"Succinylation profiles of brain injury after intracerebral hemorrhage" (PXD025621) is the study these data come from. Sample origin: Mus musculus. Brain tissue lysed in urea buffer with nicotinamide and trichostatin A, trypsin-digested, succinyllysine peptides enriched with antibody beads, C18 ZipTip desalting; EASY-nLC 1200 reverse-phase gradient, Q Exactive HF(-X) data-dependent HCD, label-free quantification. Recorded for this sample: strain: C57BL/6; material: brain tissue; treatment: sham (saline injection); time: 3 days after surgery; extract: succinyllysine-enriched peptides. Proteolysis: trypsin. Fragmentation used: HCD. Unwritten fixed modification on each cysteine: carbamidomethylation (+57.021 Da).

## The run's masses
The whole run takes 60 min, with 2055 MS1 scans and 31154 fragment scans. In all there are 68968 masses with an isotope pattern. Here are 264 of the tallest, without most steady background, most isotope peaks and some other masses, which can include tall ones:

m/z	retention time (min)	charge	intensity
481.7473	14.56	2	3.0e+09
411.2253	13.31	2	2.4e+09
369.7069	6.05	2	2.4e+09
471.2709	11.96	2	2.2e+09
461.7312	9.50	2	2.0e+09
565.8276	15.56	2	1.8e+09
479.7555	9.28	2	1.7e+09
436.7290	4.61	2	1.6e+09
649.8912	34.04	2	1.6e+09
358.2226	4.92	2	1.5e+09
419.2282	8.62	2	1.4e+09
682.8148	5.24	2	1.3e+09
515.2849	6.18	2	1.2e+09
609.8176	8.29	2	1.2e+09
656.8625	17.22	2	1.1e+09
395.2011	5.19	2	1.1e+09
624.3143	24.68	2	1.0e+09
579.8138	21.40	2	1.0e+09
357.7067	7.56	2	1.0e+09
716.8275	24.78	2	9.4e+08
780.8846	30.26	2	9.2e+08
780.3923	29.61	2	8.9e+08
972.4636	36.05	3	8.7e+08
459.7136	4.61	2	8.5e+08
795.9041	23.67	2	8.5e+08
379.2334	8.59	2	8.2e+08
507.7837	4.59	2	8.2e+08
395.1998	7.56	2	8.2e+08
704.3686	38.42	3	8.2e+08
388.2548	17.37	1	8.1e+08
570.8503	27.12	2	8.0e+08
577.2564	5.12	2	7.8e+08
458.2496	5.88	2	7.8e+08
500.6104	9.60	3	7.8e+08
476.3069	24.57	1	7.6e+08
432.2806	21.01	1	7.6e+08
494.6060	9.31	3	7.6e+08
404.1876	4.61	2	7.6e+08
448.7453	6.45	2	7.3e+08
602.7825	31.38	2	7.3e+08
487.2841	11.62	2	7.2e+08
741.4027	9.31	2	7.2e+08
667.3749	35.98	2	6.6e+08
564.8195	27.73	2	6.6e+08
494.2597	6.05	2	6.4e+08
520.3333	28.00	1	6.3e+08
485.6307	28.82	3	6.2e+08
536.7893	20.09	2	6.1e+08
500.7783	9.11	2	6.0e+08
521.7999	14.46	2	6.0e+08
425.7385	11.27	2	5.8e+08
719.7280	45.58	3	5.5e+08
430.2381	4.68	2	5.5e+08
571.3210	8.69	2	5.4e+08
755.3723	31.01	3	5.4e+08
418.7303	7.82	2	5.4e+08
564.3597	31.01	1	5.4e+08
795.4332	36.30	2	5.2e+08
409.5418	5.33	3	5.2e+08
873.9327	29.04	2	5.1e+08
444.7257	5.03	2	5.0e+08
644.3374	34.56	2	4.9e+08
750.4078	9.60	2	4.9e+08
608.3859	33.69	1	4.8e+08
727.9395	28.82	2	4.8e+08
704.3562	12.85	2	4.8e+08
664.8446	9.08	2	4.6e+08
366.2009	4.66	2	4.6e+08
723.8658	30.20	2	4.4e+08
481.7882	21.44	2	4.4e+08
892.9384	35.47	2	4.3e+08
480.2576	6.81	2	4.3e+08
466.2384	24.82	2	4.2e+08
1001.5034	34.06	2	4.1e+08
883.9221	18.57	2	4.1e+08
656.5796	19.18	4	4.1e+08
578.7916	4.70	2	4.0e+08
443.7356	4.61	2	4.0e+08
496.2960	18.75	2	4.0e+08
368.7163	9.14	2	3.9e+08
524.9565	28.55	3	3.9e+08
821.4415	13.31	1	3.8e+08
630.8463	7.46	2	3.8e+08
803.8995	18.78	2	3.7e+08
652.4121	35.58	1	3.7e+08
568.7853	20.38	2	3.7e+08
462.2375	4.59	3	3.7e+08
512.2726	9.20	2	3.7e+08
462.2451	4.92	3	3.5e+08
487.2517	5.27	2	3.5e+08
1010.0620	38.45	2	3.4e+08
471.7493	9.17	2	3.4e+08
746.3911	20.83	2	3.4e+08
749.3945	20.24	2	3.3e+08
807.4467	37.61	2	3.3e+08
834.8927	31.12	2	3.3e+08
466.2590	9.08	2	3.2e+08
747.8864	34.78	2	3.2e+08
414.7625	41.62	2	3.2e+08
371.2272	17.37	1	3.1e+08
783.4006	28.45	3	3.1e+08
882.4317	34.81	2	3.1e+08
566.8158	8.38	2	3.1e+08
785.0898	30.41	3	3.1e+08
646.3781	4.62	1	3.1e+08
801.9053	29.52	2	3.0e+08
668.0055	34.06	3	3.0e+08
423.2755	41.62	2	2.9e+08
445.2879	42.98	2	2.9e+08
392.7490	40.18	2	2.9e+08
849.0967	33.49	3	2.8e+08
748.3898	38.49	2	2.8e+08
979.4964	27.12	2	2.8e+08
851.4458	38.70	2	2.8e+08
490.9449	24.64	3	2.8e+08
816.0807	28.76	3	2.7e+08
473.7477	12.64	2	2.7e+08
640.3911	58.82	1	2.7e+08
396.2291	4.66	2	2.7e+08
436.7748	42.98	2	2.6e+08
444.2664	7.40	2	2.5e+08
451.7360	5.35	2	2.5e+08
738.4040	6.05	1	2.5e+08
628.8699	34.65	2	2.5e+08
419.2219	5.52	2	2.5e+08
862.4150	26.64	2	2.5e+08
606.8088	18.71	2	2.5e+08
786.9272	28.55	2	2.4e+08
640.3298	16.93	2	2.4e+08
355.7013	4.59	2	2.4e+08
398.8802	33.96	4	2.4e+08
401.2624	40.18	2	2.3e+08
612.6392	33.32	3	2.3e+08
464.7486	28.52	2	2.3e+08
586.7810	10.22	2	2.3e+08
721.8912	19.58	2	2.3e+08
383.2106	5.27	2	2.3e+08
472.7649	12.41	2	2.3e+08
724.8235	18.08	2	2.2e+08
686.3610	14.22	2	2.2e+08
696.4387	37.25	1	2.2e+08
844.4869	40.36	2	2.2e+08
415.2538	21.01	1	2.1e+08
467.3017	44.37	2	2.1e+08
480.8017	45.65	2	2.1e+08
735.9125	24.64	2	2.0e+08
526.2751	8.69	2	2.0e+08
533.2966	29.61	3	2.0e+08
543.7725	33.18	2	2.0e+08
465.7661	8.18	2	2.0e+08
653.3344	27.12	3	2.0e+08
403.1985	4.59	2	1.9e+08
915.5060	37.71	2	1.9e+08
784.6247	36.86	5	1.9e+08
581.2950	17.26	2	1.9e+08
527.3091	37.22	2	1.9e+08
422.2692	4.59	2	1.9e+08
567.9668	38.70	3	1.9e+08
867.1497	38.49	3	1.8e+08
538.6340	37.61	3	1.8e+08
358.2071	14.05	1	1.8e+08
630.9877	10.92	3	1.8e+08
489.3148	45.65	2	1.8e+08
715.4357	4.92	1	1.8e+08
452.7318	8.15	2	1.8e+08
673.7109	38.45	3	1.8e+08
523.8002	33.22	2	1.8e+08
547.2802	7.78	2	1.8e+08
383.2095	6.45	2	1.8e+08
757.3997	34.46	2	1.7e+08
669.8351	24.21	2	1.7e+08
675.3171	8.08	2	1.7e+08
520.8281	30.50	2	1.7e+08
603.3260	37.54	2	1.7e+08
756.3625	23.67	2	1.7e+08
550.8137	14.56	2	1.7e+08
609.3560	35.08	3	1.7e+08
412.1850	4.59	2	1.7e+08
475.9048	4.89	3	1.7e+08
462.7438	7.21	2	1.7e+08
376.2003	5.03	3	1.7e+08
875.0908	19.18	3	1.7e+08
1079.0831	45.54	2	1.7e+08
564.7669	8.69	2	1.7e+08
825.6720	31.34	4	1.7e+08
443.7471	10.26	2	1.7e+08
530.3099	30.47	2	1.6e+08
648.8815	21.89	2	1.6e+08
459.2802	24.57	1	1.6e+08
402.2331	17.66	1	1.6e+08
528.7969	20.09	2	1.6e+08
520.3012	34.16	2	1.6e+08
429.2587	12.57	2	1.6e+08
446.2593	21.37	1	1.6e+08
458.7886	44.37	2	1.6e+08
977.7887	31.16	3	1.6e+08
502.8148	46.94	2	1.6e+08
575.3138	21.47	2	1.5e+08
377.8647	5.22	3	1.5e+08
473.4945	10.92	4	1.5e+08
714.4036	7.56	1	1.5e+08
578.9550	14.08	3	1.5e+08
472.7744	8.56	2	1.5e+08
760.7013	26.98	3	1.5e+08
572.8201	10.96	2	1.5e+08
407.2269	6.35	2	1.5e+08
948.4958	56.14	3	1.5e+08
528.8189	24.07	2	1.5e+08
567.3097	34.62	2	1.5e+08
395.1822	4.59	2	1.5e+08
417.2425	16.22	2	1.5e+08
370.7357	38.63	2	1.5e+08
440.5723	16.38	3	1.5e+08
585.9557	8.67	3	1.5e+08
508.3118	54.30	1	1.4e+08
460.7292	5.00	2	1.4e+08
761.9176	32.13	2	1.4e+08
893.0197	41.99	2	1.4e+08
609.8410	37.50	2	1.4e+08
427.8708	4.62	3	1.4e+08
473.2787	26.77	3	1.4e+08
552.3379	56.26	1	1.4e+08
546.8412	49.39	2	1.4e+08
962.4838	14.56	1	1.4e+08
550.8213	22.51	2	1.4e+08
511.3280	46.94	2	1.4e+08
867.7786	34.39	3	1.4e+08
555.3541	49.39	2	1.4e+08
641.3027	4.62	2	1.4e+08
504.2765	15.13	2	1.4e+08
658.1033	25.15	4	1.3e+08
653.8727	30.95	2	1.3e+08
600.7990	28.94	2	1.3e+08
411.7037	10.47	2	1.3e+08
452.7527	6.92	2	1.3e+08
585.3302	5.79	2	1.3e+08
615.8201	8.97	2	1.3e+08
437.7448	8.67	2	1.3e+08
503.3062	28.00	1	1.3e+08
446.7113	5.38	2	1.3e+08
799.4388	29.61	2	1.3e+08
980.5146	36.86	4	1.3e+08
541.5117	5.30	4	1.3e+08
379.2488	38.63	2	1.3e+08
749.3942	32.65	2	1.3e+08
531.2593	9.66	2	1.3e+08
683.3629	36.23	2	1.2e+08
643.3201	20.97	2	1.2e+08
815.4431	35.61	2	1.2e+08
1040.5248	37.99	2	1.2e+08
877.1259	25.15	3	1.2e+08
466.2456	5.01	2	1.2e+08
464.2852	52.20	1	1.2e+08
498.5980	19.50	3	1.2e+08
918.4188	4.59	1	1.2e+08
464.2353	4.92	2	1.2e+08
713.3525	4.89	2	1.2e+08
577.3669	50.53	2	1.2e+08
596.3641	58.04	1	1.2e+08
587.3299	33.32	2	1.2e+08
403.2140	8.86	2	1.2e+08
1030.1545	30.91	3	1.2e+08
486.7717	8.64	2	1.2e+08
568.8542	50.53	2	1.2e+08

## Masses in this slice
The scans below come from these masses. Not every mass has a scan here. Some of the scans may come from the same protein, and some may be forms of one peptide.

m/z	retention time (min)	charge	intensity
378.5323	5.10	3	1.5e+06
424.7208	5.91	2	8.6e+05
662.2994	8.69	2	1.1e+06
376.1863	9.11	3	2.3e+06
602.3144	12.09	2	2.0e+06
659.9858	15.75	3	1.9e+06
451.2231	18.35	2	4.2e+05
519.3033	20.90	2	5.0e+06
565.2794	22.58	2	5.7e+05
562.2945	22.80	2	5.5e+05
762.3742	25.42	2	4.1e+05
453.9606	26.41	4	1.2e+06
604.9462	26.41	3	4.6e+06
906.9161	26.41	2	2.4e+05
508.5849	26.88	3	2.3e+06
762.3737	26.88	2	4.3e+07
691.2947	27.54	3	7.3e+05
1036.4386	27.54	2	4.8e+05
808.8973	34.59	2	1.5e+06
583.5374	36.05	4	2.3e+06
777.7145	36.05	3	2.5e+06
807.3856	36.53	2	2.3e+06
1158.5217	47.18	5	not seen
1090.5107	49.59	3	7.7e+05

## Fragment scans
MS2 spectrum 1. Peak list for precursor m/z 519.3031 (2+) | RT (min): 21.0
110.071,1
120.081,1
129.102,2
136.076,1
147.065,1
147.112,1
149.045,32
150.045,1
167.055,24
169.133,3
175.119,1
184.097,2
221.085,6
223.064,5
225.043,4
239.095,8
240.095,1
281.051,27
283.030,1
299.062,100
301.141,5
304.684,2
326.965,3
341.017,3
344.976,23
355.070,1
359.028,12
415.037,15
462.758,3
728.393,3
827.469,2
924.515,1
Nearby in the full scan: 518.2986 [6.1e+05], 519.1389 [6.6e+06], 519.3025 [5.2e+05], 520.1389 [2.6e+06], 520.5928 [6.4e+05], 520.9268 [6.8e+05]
Top hit: IPVDK(succ)LPR, 90%
From: NAD-dependent protein deacylase sirtuin-5, mitochondrial (Sirt5, Q8K2C6)
Interpreted peaks:
y1 175.119
y7^2 462.758
y5 728.393
y6 827.469
y7 924.515

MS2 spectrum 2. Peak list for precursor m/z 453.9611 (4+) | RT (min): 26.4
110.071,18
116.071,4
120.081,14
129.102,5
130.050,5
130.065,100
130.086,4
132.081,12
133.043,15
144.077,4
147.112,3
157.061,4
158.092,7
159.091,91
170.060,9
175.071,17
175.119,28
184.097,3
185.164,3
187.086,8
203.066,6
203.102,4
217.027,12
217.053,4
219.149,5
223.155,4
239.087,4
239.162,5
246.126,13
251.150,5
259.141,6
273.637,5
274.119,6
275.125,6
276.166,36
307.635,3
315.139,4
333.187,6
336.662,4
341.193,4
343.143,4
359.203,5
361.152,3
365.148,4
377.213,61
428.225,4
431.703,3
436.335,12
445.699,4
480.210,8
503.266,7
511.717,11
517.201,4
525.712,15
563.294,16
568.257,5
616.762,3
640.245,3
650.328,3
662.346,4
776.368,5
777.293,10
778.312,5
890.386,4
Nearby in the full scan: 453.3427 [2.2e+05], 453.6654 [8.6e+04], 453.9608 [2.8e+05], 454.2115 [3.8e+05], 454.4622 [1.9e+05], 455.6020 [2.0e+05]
Top hit: DSNWHHICISWTTR, 99%
From: Neuronal pentraxin receptor (Nptxr, Q99J85)
Interpreted peaks:
imm H 110.071
imm C(cam) 133.043
y1-NH3 158.092
imm W 159.091
a2 175.071
y1 175.119
b2 203.066
internal TT 203.102
internal HI-CO 223.155
internal IC-CO 246.126
internal HI 251.150
y2-NH3 259.141
y4-NH3^2 273.637
internal IC 274.119
internal HH 275.125
y2 276.166
internal CIS-H2O 343.143
y3-H2O 359.203
internal CIS 361.152
y3 377.213
b7^2 445.699
b8-NH3^2 517.201
b8^2 525.712
y4 563.294
b10-H2O^2 616.762
b5 640.245
y5 650.328
b7 890.386

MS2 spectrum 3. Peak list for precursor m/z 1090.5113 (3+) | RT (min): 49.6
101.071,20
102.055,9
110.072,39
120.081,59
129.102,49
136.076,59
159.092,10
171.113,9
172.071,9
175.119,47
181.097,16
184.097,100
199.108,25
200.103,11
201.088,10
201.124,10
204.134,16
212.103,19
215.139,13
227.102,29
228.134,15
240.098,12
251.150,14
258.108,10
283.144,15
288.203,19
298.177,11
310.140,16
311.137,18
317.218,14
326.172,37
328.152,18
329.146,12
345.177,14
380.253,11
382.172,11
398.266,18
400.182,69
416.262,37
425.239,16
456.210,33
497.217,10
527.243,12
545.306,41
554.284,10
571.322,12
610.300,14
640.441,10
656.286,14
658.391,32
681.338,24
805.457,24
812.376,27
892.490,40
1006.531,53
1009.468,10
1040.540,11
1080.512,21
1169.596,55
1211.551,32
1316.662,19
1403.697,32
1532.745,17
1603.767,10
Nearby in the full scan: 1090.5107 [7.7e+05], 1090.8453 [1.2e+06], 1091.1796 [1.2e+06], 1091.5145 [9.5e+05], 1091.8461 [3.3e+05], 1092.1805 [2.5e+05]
Top hit: GNK(succ)PDFHLAMPTEQAESFYNSFLEQLR, 99%
From: D-aminoacyl-tRNA deacylase 1 (Dtd1, Q9DD18)
Interpreted peaks:
imm Q 101.071
imm E 102.055
imm H 110.072
imm F 120.081
imm Y 136.076
internal PT-CO 171.113
b2 172.071
y1 175.119
internal PT-H2O 181.097
internal PT 199.108
internal QA 200.103
internal AE 201.088
internal EQ-H2O 240.098
internal HL 251.150
internal EQ 258.108
internal FY-CO 283.144
y2 288.203
internal K(succ)P-CO 298.177
internal PTE-H2O 310.140
internal FY 311.137
internal K(succ)P 326.172
internal PTE 328.152
internal EQA 329.146
b3-H2O 382.172
b3 400.182
y3 416.262
internal PTEQ 456.210
internal PDFH 497.217
internal PTEQA 527.243
y4 545.306
internal PDFHL 610.300
internal PTEQAE 656.286
y5 658.391
internal PDFHLA 681.338
y6 805.457
y7 892.490
y8 1006.531
b8 1009.468
b9 1080.512
y9 1169.596
b10 1211.551
y10 1316.662
y11 1403.697
y12 1532.745
y13 1603.767

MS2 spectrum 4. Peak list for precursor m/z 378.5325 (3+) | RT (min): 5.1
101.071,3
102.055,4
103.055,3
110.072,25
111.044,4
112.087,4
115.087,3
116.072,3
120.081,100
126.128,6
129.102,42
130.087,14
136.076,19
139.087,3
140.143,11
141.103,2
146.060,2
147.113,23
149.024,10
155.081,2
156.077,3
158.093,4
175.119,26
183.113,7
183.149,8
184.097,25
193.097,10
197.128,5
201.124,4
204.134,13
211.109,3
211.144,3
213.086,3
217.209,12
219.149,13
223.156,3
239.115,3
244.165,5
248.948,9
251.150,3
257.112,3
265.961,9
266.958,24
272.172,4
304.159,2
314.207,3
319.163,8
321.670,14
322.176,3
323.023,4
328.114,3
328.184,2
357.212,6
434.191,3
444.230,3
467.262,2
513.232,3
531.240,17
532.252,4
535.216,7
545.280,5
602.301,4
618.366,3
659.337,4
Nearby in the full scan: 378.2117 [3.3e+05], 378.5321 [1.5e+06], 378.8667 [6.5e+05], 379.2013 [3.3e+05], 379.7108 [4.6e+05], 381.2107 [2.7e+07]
Top hit: FVK(succ)KPDDGK, 85%; FVKK(succ)PDDGK, 15%
Same sequence; the site is what is uncertain.
From: Lactoylglutathione lyase (Glo1, Q9CPU0)
Interpreted peaks for the leading candidate:
imm F 120.081
y1-H2O 129.102
y1-NH3 130.087
y1 147.113
y2 204.134
a2 219.149
y3 319.163
internal PDD 328.114
y4 434.191
y7^2 444.230
y5-H2O 513.232
y5 531.240
y6 659.337

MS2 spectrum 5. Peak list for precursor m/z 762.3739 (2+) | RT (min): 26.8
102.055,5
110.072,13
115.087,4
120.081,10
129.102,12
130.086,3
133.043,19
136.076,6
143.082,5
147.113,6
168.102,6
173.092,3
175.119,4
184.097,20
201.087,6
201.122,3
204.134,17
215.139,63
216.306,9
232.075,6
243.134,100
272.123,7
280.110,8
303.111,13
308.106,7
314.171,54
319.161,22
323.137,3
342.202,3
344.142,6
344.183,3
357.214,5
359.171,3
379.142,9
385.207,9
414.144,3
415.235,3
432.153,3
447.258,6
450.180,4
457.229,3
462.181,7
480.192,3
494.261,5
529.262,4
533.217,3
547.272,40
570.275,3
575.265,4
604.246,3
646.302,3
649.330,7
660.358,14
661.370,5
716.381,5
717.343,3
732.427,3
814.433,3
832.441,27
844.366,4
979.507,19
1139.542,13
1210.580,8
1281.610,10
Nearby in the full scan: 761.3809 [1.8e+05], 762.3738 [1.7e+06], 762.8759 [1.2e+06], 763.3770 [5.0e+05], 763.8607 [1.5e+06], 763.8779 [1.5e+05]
Top hit: IEAACFATIK(succ)DGK, 99%
From: Isocitrate dehydrogenase [NAD] subunit alpha, mitochondrial (Idh3a, Q9D6R2)
Interpreted peaks:
imm E 102.055
internal AA-CO 115.087
imm F 120.081
y1-H2O 129.102
y1-NH3 130.086
imm C(cam) 133.043
internal AA 143.082
y1 147.113
internal AT 173.092
internal EA 201.087
y2 204.134
a2 215.139
internal AC 232.075
b2 243.134
internal EAA 272.123
internal CF-CO 280.110
internal AAC 303.111
internal CF 308.106
b3 314.171
y3 319.161
internal IK(succ) 342.202
a4 357.214
internal ACF 379.142
b4 385.207
internal EAAC 432.153
internal AACF 450.180
internal IK(succ)D 457.229
internal CFAT 480.192
y4-H2O 529.262
y4 547.272
y9^2 570.275
y5 660.358
y7-H2O 814.433
y7 832.441
y8 979.507
y9 1139.542
y10 1210.580
y11 1281.610

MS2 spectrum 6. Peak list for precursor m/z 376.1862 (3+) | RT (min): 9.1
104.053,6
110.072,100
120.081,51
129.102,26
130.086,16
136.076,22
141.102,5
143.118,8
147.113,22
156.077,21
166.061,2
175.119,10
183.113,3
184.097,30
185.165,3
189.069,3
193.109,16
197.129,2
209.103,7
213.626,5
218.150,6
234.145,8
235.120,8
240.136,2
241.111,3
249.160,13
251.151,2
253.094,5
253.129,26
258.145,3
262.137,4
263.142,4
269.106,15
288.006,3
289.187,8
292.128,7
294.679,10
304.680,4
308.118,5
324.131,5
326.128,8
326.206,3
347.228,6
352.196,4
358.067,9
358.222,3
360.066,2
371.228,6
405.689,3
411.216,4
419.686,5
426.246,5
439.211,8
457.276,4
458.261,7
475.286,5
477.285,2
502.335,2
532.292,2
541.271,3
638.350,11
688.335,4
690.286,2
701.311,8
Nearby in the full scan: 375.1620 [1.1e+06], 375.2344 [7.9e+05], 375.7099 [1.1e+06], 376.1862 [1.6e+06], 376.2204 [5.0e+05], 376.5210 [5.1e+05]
Top hit: HMGLFDHAAK, 99%
From: Isocitrate dehydrogenase [NAD] subunit alpha, mitochondrial (Idh3a, Q9D6R2)
Interpreted peaks:
imm M 104.053
imm H 110.072
imm F 120.081
y1-H2O 129.102
y1-NH3 130.086
y1 147.113
internal MG 189.069
internal HA 209.103
y4^2 213.626
y2 218.150
a2 241.111
internal DH 253.094
y5-H2O^2 262.137
b2 269.106
y3 289.187
b3-H2O 308.118
internal DHA 324.131
b3 326.128
a4 411.216
b7^2 419.686
y4 426.246
b4 439.211
y5 541.271
y6 688.335
b6 701.311

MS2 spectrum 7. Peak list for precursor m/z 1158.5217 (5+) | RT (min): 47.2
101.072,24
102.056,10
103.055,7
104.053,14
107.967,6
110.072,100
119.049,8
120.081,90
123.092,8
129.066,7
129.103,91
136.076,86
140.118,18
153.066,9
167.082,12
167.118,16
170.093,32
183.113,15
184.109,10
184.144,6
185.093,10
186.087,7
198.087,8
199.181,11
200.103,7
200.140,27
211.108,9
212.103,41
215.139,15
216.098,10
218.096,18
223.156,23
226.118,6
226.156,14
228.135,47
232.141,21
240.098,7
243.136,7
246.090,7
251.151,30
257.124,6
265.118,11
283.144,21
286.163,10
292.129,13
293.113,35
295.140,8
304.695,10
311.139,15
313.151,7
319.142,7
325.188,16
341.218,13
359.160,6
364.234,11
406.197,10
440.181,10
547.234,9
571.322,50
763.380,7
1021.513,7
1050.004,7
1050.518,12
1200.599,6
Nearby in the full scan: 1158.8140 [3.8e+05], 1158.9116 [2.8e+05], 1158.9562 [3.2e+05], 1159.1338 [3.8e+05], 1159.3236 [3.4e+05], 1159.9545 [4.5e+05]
Top hit: not identified

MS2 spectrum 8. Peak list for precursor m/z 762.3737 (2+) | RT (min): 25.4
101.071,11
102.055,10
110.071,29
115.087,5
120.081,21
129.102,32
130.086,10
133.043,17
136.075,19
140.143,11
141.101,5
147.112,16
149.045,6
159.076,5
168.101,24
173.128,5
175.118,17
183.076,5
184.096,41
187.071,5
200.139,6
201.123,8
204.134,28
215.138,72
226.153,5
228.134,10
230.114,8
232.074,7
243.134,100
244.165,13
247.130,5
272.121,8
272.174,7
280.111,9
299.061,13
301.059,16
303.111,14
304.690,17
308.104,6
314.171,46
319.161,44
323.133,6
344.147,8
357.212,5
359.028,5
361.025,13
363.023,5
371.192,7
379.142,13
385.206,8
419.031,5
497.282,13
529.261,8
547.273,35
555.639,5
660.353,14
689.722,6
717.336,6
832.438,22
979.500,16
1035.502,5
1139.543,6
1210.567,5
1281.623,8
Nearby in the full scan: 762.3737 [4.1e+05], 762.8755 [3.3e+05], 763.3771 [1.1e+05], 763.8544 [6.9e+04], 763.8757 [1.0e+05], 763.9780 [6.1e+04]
The same precursor as scan 5. The peaks in common include that scan's y3, y4, y5, y7, y8, y9, y10 and y11.
Top hit: IEAACFATIK(succ)DGK, 99%
From: Isocitrate dehydrogenase [NAD] subunit alpha, mitochondrial (Idh3a, Q9D6R2)
Interpreted peaks:
imm E 102.055
imm F 120.081
y1-H2O 129.102
y1-NH3 130.086
imm C(cam) 133.043
y1 147.112
y2 204.134
a2 215.138
internal AC 232.074
b2 243.134
internal EAA 272.121
internal CF-CO 280.111
internal AAC 303.111
internal CF 308.104
b3 314.171
y3 319.161
internal K(succ)D 344.147
a4 357.212
internal ACF 379.142
b4 385.206
y4-H2O 529.261
y4 547.273
y5 660.353
y7 832.438
y8 979.500
y9 1139.543
y10 1210.567
y11 1281.623

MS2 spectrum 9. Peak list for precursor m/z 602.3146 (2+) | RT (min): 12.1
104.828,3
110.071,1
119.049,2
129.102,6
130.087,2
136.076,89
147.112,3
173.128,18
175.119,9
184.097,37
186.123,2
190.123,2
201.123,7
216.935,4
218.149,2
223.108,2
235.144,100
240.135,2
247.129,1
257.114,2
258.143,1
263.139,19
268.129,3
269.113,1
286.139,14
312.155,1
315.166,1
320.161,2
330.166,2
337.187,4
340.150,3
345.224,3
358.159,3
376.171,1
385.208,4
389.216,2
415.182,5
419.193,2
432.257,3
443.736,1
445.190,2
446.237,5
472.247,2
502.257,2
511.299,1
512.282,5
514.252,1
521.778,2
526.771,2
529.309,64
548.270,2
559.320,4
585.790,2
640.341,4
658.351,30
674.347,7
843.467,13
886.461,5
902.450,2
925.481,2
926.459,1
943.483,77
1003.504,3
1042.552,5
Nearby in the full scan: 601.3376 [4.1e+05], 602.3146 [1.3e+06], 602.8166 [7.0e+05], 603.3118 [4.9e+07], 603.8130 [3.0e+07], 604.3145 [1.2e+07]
Top hit: SLTK(succ)DLGGNAK, 90%
From: Isocitrate dehydrogenase [NAD] subunit alpha, mitochondrial (Idh3a, Q9D6R2)
Interpreted peaks:
y1-H2O 129.102
y1-NH3 130.087
y1 147.112
a2 173.128
b2 201.123
y2 218.149
y3-NH3 315.166
y4 389.216
y5 446.237
y9^2 502.257
y6 559.320
y7 674.347
y8 902.450
y9 1003.504

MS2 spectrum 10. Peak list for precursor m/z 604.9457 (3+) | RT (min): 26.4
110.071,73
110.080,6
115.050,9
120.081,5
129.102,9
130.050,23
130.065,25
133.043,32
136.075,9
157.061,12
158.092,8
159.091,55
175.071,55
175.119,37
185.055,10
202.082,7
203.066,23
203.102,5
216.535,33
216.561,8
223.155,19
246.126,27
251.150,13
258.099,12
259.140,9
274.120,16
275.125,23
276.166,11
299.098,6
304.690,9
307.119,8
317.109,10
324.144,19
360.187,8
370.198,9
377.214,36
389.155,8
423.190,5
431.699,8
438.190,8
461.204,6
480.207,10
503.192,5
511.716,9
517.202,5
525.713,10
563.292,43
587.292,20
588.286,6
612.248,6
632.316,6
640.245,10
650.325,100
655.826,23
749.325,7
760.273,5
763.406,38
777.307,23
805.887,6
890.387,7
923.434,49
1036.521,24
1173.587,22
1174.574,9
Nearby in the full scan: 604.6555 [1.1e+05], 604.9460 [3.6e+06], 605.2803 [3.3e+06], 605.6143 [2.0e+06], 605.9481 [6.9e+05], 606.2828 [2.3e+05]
Same neutral mass as scan 2, at another charge and at about the same time. Recurring here: that scan's b5, b7, b8^2, y1, y2, y3, y4 and y5.
Top hit: DSNWHHICISWTTR, 99%
From: Neuronal pentraxin receptor (Nptxr, Q99J85)
Interpreted peaks:
imm H 110.071
imm C(cam) 133.043
y1-NH3 158.092
imm W 159.091
a2 175.071
y1 175.119
b2-H2O 185.055
internal SN 202.082
b2 203.066
internal TT 203.102
internal HI-CO 223.155
internal IC-CO 246.126
internal HI 251.150
y2-NH3 259.140
internal IC 274.120
internal HH 275.125
y2 276.166
b3-H2O 299.098
b3 317.109
internal WH 324.144
y3-NH3 360.187
y3 377.214
b6^2 389.155
internal NWH 438.190
internal WHH 461.204
b4 503.192
b8-NH3^2 517.202
b8^2 525.713
y4 563.292
y9^2 587.292
a5 612.248
y5-H2O 632.316
b5 640.245
y5 650.325
y10^2 655.826
b6-NH3 760.273
y6 763.406
b6 777.307
y12^2 805.887
b7 890.387
y7 923.434
y8 1036.521
y9 1173.587

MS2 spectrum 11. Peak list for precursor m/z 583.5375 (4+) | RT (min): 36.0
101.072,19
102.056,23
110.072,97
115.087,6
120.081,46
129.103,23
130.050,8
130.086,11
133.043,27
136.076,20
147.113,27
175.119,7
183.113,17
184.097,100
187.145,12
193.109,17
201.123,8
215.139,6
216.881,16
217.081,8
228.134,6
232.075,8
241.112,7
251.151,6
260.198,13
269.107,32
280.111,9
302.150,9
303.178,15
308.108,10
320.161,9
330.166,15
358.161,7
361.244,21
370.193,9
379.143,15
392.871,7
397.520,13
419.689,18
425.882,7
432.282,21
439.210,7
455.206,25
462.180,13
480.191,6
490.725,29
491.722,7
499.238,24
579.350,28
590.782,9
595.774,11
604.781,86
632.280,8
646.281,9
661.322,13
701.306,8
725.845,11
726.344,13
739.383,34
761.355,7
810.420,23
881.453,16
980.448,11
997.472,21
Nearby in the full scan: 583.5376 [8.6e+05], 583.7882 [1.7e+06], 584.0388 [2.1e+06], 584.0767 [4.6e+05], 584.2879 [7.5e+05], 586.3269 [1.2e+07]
Relative to scan 6, the neutral mass is about 1204.58 Da heavier. Recurring here: that scan's b2, b4, b6, b7^2 and y1.
Top hit: HMGLFDHAAK(succ)IEAACFATIK, 99%
From: Isocitrate dehydrogenase [NAD] subunit alpha, mitochondrial (Idh3a, Q9D6R2)
Interpreted peaks:
imm E 102.056
imm H 110.072
imm F 120.081
y1-H2O 129.103
y1-NH3 130.086
imm C(cam) 133.043
y1 147.113
internal TI-CO 187.145
internal TI 215.139
internal AC 232.075
a2 241.112
y2 260.198
b2 269.107
internal CF-CO 280.111
internal FAT-H2O 302.150
internal CF 308.108
internal FAT 320.161
y3 361.244
y6^2 370.193
internal ACF 379.143
b7^2 419.689
y4 432.282
b4 439.210
b8^2 455.206
internal CFAT 480.191
b9^2 490.725
y5 579.350
b10-H2O^2 595.774
b10^2 604.781
b11^2 661.322
b6 701.306
b12^2 725.845
b12^2 isotope 726.344
y6 739.383
b13^2 761.355
y7 810.420
y8 881.453
b9 980.448

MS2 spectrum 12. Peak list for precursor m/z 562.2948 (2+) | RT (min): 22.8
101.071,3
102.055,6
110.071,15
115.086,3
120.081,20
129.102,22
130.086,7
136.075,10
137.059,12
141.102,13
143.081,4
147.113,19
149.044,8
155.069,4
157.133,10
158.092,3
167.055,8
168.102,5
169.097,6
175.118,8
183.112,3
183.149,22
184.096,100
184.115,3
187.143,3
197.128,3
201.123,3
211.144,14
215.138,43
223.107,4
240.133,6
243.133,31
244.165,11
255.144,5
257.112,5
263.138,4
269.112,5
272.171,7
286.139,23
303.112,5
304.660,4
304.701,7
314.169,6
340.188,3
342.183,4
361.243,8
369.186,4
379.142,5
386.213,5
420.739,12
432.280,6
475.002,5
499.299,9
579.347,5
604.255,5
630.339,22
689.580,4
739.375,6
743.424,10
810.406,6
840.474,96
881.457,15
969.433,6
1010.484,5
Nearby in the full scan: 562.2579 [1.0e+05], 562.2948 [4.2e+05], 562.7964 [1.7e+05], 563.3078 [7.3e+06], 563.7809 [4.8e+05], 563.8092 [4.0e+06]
Against scan 8, this peptide measures about 400.16 Da lighter. Recurring here: scan 8's b2, b3 and y1. Moved by the same mass: that scan's y7 to 432.280 (y4 here), y8 to 579.347 (y5 here), y9 to 739.375 (y6 here), y10 to 810.406 (y7 here), y11 to 881.457 (y8 here).
Top hit: IEAACFATIK, 99%
From: Isocitrate dehydrogenase [NAD] subunit alpha, mitochondrial (Idh3a, Q9D6R2)
Interpreted peaks:
imm E 102.055
imm F 120.081
y1-H2O 129.102
y1-NH3 130.086
y1 147.113
a2 215.138
b2 243.133
internal AAC 303.112
b3 314.169
y3 361.243
internal ACF 379.142
y4 432.280
y5 579.347
y6 739.375
y7 810.406
y8 881.457
y9 1010.484

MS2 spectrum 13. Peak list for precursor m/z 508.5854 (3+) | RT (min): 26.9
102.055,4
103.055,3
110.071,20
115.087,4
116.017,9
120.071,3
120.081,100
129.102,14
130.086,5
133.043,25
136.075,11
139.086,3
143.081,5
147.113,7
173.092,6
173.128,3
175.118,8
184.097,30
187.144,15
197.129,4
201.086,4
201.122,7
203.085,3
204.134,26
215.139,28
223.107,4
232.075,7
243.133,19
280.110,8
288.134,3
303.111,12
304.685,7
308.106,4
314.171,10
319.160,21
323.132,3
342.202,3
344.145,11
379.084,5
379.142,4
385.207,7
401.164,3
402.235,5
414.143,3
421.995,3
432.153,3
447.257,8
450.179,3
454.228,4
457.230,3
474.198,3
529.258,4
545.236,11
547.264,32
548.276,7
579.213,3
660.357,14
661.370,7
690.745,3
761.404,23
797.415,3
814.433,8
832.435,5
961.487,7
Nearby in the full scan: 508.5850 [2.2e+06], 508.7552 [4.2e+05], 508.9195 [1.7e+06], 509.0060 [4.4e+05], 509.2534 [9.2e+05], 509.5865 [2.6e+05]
The same neutral mass as scan 5, in a different charge state and at about the same time. The peaks in common include scan 5's b3, b4, y1, y2, y3, y4, y5 and y7.
Top hit: IEAACFATIK(succ)DGK, 99%
From: Isocitrate dehydrogenase [NAD] subunit alpha, mitochondrial (Idh3a, Q9D6R2)
Interpreted peaks:
imm E 102.055
internal AA-CO 115.087
imm F 120.081
y1-H2O 129.102
y1-NH3 130.086
imm C(cam) 133.043
internal AA 143.081
y1 147.113
internal AT 173.092
internal EA 201.086
y2 204.134
a2 215.139
internal AC 232.075
b2 243.133
internal CF-CO 280.110
internal AAC 303.111
internal CF 308.106
b3 314.171
y3 319.160
internal IK(succ) 342.202
internal K(succ)D 344.145
internal ACF 379.142
b4 385.207
internal K(succ)DG 401.164
internal EAAC 432.153
internal AACF 450.179
internal IK(succ)D 457.230
y4-H2O 529.258
b5 545.236
y4 547.264
y5 660.357
y6 761.404
y7-H2O 814.433
y7 832.435
y8-H2O 961.487

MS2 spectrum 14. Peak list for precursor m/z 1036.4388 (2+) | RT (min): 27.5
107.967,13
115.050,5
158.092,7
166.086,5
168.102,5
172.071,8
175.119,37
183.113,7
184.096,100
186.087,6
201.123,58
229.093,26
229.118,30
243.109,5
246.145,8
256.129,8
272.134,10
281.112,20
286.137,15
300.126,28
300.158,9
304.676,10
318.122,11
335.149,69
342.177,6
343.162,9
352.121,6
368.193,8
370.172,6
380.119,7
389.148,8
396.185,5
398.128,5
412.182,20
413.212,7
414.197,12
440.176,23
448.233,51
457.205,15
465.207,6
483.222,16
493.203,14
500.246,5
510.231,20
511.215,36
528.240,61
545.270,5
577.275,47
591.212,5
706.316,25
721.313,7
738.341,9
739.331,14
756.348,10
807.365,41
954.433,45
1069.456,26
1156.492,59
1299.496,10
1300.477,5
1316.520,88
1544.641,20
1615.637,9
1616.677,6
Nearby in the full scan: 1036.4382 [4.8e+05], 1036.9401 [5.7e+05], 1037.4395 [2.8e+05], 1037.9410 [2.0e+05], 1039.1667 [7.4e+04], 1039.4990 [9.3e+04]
Top hit: DLGGNAK(succ)CSDFTEEICR, 99%
From: Isocitrate dehydrogenase [NAD] subunit alpha, mitochondrial (Idh3a, Q9D6R2)
Interpreted peaks:
internal GG 115.050
y1-NH3 158.092
internal GN 172.071
y1 175.119
internal NA 186.087
a2 201.123
internal GGN 229.093
b2 229.118
internal GNA 243.109
b3 286.137
y2-NH3 318.122
y2 335.149
internal LGGN 342.177
b4 343.162
internal K(succ)C 389.148
internal NAK(succ) 414.197
b5-NH3 440.176
y3 448.233
b5 457.205
b9-H2O^2 493.203
a6 500.246
b6-H2O 510.231
b6-NH3 511.215
b6 528.240
y4 577.275
y5 706.316
b7-H2O 738.341
b7-NH3 739.331
b7 756.348
y6 807.365
y7 954.433
y8 1069.456
y9 1156.492
y10-NH3 1299.496
y10 1316.520
y11 1544.641

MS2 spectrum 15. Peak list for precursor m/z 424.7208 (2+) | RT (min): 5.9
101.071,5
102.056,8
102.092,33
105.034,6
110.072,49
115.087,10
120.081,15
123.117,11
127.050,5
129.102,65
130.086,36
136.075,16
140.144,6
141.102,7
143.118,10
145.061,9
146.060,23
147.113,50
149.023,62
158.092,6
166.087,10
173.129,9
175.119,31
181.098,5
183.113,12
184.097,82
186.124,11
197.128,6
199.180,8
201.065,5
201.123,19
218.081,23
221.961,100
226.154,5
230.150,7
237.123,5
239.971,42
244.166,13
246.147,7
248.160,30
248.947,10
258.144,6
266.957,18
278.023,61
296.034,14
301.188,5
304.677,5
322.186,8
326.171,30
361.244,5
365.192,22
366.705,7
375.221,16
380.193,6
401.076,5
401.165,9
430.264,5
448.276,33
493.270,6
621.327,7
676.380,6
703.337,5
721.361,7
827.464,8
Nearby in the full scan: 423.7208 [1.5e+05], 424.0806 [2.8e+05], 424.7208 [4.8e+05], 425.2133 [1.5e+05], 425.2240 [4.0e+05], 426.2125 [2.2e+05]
Top hit: DGK(succ)SLTK, 99%
From: Isocitrate dehydrogenase [NAD] subunit alpha, mitochondrial (Idh3a, Q9D6R2)
Interpreted peaks:
y1-H2O 129.102
y1-NH3 130.086
a2 145.061
y1 147.113
y2-H2O 230.150
y2 248.160
y3 361.244
b3 401.165
y4-H2O 430.264
y4 448.276
y5 676.380

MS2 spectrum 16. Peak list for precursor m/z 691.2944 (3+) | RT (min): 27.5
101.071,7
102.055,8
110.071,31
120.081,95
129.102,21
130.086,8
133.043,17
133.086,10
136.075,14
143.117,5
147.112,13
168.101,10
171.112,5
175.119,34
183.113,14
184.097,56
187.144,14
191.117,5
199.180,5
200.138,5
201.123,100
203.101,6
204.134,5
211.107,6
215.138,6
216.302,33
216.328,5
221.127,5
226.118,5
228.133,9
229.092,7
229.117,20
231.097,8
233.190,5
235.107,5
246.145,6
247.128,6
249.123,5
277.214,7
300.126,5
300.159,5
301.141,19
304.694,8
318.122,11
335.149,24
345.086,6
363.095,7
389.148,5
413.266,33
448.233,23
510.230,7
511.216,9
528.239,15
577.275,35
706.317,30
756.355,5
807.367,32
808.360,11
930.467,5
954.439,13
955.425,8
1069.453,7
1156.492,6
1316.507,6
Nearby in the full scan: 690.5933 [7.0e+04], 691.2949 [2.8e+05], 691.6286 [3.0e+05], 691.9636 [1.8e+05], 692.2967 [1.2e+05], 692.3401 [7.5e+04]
The same neutral mass as scan 14, at another charge and at about the same time. Recurring here: that scan's y2, y3, y4, y5, y6, y7, y8 and y9.
Top hit: DLGGNAK(succ)CSDFTEEICR, 99%
From: Isocitrate dehydrogenase [NAD] subunit alpha, mitochondrial (Idh3a, Q9D6R2)
Interpreted peaks:
imm E 102.055
imm F 120.081
imm C(cam) 133.043
internal LG-CO 143.117
internal LG 171.112
y1 175.119
a2 201.123
internal TE-CO 203.101
b2-H2O 211.107
internal FT-CO 221.127
internal LGG 228.133
internal GGN 229.092
b2 229.117
internal TE 231.097
internal FT 249.123
y2-NH3 318.122
y2 335.149
internal CSD-H2O 345.086
internal CSD 363.095
internal K(succ)C 389.148
y3 448.233
b6-H2O 510.230
b6-NH3 511.216
b6 528.239
y4 577.275
y5 706.317
b7 756.355
y6 807.367
y7 954.439
y8 1069.453
y9 1156.492

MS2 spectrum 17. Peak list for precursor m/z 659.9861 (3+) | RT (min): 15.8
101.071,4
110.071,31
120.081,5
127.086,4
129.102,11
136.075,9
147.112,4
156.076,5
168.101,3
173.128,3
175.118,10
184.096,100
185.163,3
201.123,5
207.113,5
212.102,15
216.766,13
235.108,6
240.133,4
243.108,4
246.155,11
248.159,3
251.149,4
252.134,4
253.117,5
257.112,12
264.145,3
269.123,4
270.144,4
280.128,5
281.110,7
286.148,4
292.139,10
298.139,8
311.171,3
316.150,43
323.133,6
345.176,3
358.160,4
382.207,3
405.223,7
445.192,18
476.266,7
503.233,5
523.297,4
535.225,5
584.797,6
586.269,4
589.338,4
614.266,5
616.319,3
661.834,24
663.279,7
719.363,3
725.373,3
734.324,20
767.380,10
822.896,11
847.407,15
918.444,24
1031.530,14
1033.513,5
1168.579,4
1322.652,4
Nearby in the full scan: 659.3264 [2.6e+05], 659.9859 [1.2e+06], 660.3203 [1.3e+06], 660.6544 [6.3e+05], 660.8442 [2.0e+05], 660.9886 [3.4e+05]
Top hit: SK(succ)EPNPGHLAIAQCEAR, 99%
From: NAD-dependent protein deacylase sirtuin-5, mitochondrial (Sirt5, Q8K2C6)
Interpreted peaks:
imm Q 101.071
imm H 110.071
y1 175.118
internal PN 212.102
y2 246.155
internal HL 251.149
internal NPG 269.123
internal PGH 292.139
b2-H2O 298.139
b2 316.150
internal K(succ)E 358.160
internal PGHL 405.223
b3 445.192
internal PNPGH 503.233
y4 535.225
y10^2 584.797
internal PNPGHL 616.319
y12^2 661.834
y6 734.324
y14^2 767.380
y15-H2O^2 822.896
y7 847.407
y8 918.444
y9 1031.530
y10 1168.579
y12 1322.652

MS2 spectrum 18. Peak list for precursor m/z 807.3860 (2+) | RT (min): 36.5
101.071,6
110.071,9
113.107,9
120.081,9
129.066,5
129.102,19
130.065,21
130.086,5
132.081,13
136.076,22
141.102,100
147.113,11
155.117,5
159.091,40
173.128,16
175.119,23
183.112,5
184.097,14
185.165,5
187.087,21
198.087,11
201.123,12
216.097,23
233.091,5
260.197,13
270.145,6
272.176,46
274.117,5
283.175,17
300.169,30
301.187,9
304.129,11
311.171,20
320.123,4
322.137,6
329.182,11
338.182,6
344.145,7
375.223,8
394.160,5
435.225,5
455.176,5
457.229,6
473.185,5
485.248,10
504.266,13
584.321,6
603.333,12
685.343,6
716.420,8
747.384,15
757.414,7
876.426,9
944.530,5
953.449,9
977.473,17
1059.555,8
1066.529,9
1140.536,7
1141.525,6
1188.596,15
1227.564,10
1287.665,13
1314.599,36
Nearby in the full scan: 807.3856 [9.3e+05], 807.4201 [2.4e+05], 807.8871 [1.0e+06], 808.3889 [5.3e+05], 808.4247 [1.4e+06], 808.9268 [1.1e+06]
Top hit: IWSSYTEYVFYR, 99%
From: BTB/POZ domain-containing protein KCTD16 (Kctd16, Q5DTY9)
Interpreted peaks:
imm F 120.081
imm Y 136.076
imm W 159.091
y1 175.119
a2 272.176
b2 300.169
y2 338.182
internal YTE 394.160
y3 485.248
y4 584.321
y5 747.384
y6 876.426
y7 977.473
y8 1140.536
y9 1227.564
y10 1314.599

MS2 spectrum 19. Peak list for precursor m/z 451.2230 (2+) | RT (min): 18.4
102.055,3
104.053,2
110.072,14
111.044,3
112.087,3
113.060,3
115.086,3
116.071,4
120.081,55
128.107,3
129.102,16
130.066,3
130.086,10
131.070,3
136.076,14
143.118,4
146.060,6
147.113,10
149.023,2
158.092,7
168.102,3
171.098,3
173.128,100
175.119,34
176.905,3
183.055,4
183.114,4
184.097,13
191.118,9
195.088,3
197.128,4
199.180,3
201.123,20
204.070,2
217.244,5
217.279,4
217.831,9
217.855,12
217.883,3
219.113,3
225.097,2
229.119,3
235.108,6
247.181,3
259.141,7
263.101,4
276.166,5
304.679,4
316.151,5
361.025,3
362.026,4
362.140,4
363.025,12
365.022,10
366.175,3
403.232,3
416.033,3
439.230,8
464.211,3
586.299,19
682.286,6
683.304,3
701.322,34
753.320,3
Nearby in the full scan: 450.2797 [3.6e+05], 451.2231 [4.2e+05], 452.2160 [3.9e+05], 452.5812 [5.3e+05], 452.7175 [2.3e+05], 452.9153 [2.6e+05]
Top hit: SLDFYTR, 98%
From: Lactoylglutathione lyase (Glo1, Q9CPU0)
Interpreted peaks:
imm R-NH3 112.087
imm F 120.081
imm Y 136.076
y1-NH3 158.092
a2 173.128
y1 175.119
b2-H2O 183.114
b2 201.123
internal LD 229.119
internal DF-CO 235.108
y2-NH3 259.141
internal DF 263.101
y2 276.166
b3 316.151
y3 439.230
y4 586.299
y5 701.322

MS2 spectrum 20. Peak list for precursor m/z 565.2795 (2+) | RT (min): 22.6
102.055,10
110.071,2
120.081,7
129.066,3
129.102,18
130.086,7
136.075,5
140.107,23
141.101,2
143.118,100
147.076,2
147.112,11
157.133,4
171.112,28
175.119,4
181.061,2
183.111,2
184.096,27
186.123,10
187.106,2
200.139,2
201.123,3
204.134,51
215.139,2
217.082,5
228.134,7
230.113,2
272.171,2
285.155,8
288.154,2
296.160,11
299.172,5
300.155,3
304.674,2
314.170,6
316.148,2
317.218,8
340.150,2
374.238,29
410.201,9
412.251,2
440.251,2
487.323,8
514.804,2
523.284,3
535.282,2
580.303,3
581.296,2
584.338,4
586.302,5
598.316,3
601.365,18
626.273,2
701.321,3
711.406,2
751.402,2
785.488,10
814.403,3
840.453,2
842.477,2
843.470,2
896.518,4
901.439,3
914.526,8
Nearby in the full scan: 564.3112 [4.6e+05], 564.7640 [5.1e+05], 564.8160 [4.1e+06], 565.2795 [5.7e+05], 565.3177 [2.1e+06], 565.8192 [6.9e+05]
Against scan 19, this peptide measures about 228.11 Da heavier. The peaks in common include scan 19's y1, y4 and y5.
Top hit: K(succ)SLDFYTR, 90%
From: Lactoylglutathione lyase (Glo1, Q9CPU0)
Interpreted peaks:
imm F 120.081
imm Y 136.075
y1 175.119
a1 201.123
a2 288.154
b2 316.148
y4 586.302
y5 701.321
y6 814.403
y7 901.439

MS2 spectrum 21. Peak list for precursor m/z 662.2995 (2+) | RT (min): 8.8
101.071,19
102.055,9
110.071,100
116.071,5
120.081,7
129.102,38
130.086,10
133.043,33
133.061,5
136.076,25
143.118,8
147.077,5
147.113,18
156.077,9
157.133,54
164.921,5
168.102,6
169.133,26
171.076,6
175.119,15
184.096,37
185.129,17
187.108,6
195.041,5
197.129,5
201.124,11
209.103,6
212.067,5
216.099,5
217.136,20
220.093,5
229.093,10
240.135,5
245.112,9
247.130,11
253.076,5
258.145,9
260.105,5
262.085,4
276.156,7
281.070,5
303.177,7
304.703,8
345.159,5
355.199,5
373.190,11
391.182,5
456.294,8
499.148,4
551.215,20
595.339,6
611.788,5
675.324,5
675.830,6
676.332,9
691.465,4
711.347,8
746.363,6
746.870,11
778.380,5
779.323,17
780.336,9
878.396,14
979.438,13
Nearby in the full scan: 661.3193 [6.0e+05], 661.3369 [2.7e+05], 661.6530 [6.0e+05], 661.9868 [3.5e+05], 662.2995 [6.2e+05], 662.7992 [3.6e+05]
Top hit: unassigned

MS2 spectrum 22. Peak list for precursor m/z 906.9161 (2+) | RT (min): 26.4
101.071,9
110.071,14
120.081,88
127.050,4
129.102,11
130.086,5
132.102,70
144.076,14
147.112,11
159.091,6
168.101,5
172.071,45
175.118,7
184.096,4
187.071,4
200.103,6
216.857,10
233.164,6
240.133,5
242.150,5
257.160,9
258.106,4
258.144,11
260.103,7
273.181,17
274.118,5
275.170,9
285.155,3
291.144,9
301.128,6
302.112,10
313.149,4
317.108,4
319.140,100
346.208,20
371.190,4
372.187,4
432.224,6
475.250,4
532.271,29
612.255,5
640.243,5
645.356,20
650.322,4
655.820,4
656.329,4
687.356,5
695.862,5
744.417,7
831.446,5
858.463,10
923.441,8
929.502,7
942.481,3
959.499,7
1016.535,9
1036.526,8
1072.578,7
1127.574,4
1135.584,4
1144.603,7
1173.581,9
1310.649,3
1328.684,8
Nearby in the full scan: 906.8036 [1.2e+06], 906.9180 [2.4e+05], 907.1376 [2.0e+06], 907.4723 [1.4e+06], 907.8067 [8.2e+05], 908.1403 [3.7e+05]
The same neutral mass as scan 2, at another charge and at about the same time. Shared peaks include that scan's b5, y1 and y5.
Top hit: DSNWHHICISWTTR, 90%
From: Neuronal pentraxin receptor (Nptxr, Q99J85)
Interpreted peaks:
imm H 110.071
imm W 159.091
y1 175.118
b3 317.108
a5 612.255
b5 640.243
y5 650.322
y10^2 655.820
y7 923.441
y8 1036.526
y9 1173.581
y10 1310.649

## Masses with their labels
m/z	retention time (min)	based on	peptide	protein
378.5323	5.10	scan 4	FVK(succ)KPDDGK (site uncertain)	Glo1
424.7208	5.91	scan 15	DGK(succ)SLTK	Idh3a
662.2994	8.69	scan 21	unknown	-
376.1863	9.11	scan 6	HMGLFDHAAK	Idh3a
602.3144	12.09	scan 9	SLTK(succ)DLGGNAK	Idh3a
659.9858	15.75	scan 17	SK(succ)EPNPGHLAIAQCEAR	Sirt5
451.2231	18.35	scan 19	SLDFYTR	Glo1
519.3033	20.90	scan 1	IPVDK(succ)LPR	Sirt5
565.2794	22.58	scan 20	K(succ)SLDFYTR	Glo1
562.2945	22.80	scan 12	IEAACFATIK	Idh3a
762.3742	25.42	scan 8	IEAACFATIK(succ)DGK	Idh3a
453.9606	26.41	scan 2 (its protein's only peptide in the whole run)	DSNWHHICISWTTR	Nptxr (rests on one peptide)
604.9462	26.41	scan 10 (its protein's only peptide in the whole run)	DSNWHHICISWTTR	Nptxr (rests on one peptide)
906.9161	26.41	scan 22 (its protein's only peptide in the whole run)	DSNWHHICISWTTR	Nptxr (rests on one peptide)
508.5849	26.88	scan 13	IEAACFATIK(succ)DGK	Idh3a
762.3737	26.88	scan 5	IEAACFATIK(succ)DGK	Idh3a
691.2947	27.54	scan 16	DLGGNAK(succ)CSDFTEEICR	Idh3a
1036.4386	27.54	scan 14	DLGGNAK(succ)CSDFTEEICR	Idh3a
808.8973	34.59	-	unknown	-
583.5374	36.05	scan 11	HMGLFDHAAK(succ)IEAACFATIK	Idh3a
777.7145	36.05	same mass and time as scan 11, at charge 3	HMGLFDHAAK(succ)IEAACFATIK	Idh3a
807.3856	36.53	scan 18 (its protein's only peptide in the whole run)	IWSSYTEYVFYR	Kctd16 (rests on one peptide)
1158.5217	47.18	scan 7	unknown	-
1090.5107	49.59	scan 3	GNK(succ)PDFHLAMPTEQAESFYNSFLEQLR	Dtd1

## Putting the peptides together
- Scans 1 and 17: 2 peptides of NAD-dependent protein deacylase sirtuin-5, mitochondrial (Sirt5, Q8K2C6). These scans cover residues 111-127 and 199-206 of its 310 residues.
- Scans 4, 19 and 20: 3 peptides of Lactoylglutathione lyase (Glo1, Q9CPU0). These scans cover residues 44-51 and 149-157 of its 184 residues.
- Scans 5, 6, 8, 9, 11, 12, 13, 14, 15 and 16: 7 peptides of Isocitrate dehydrogenase [NAD] subunit alpha, mitochondrial (Idh3a, Q9D6R2). These scans cover residues 317-360 of its 366 residues.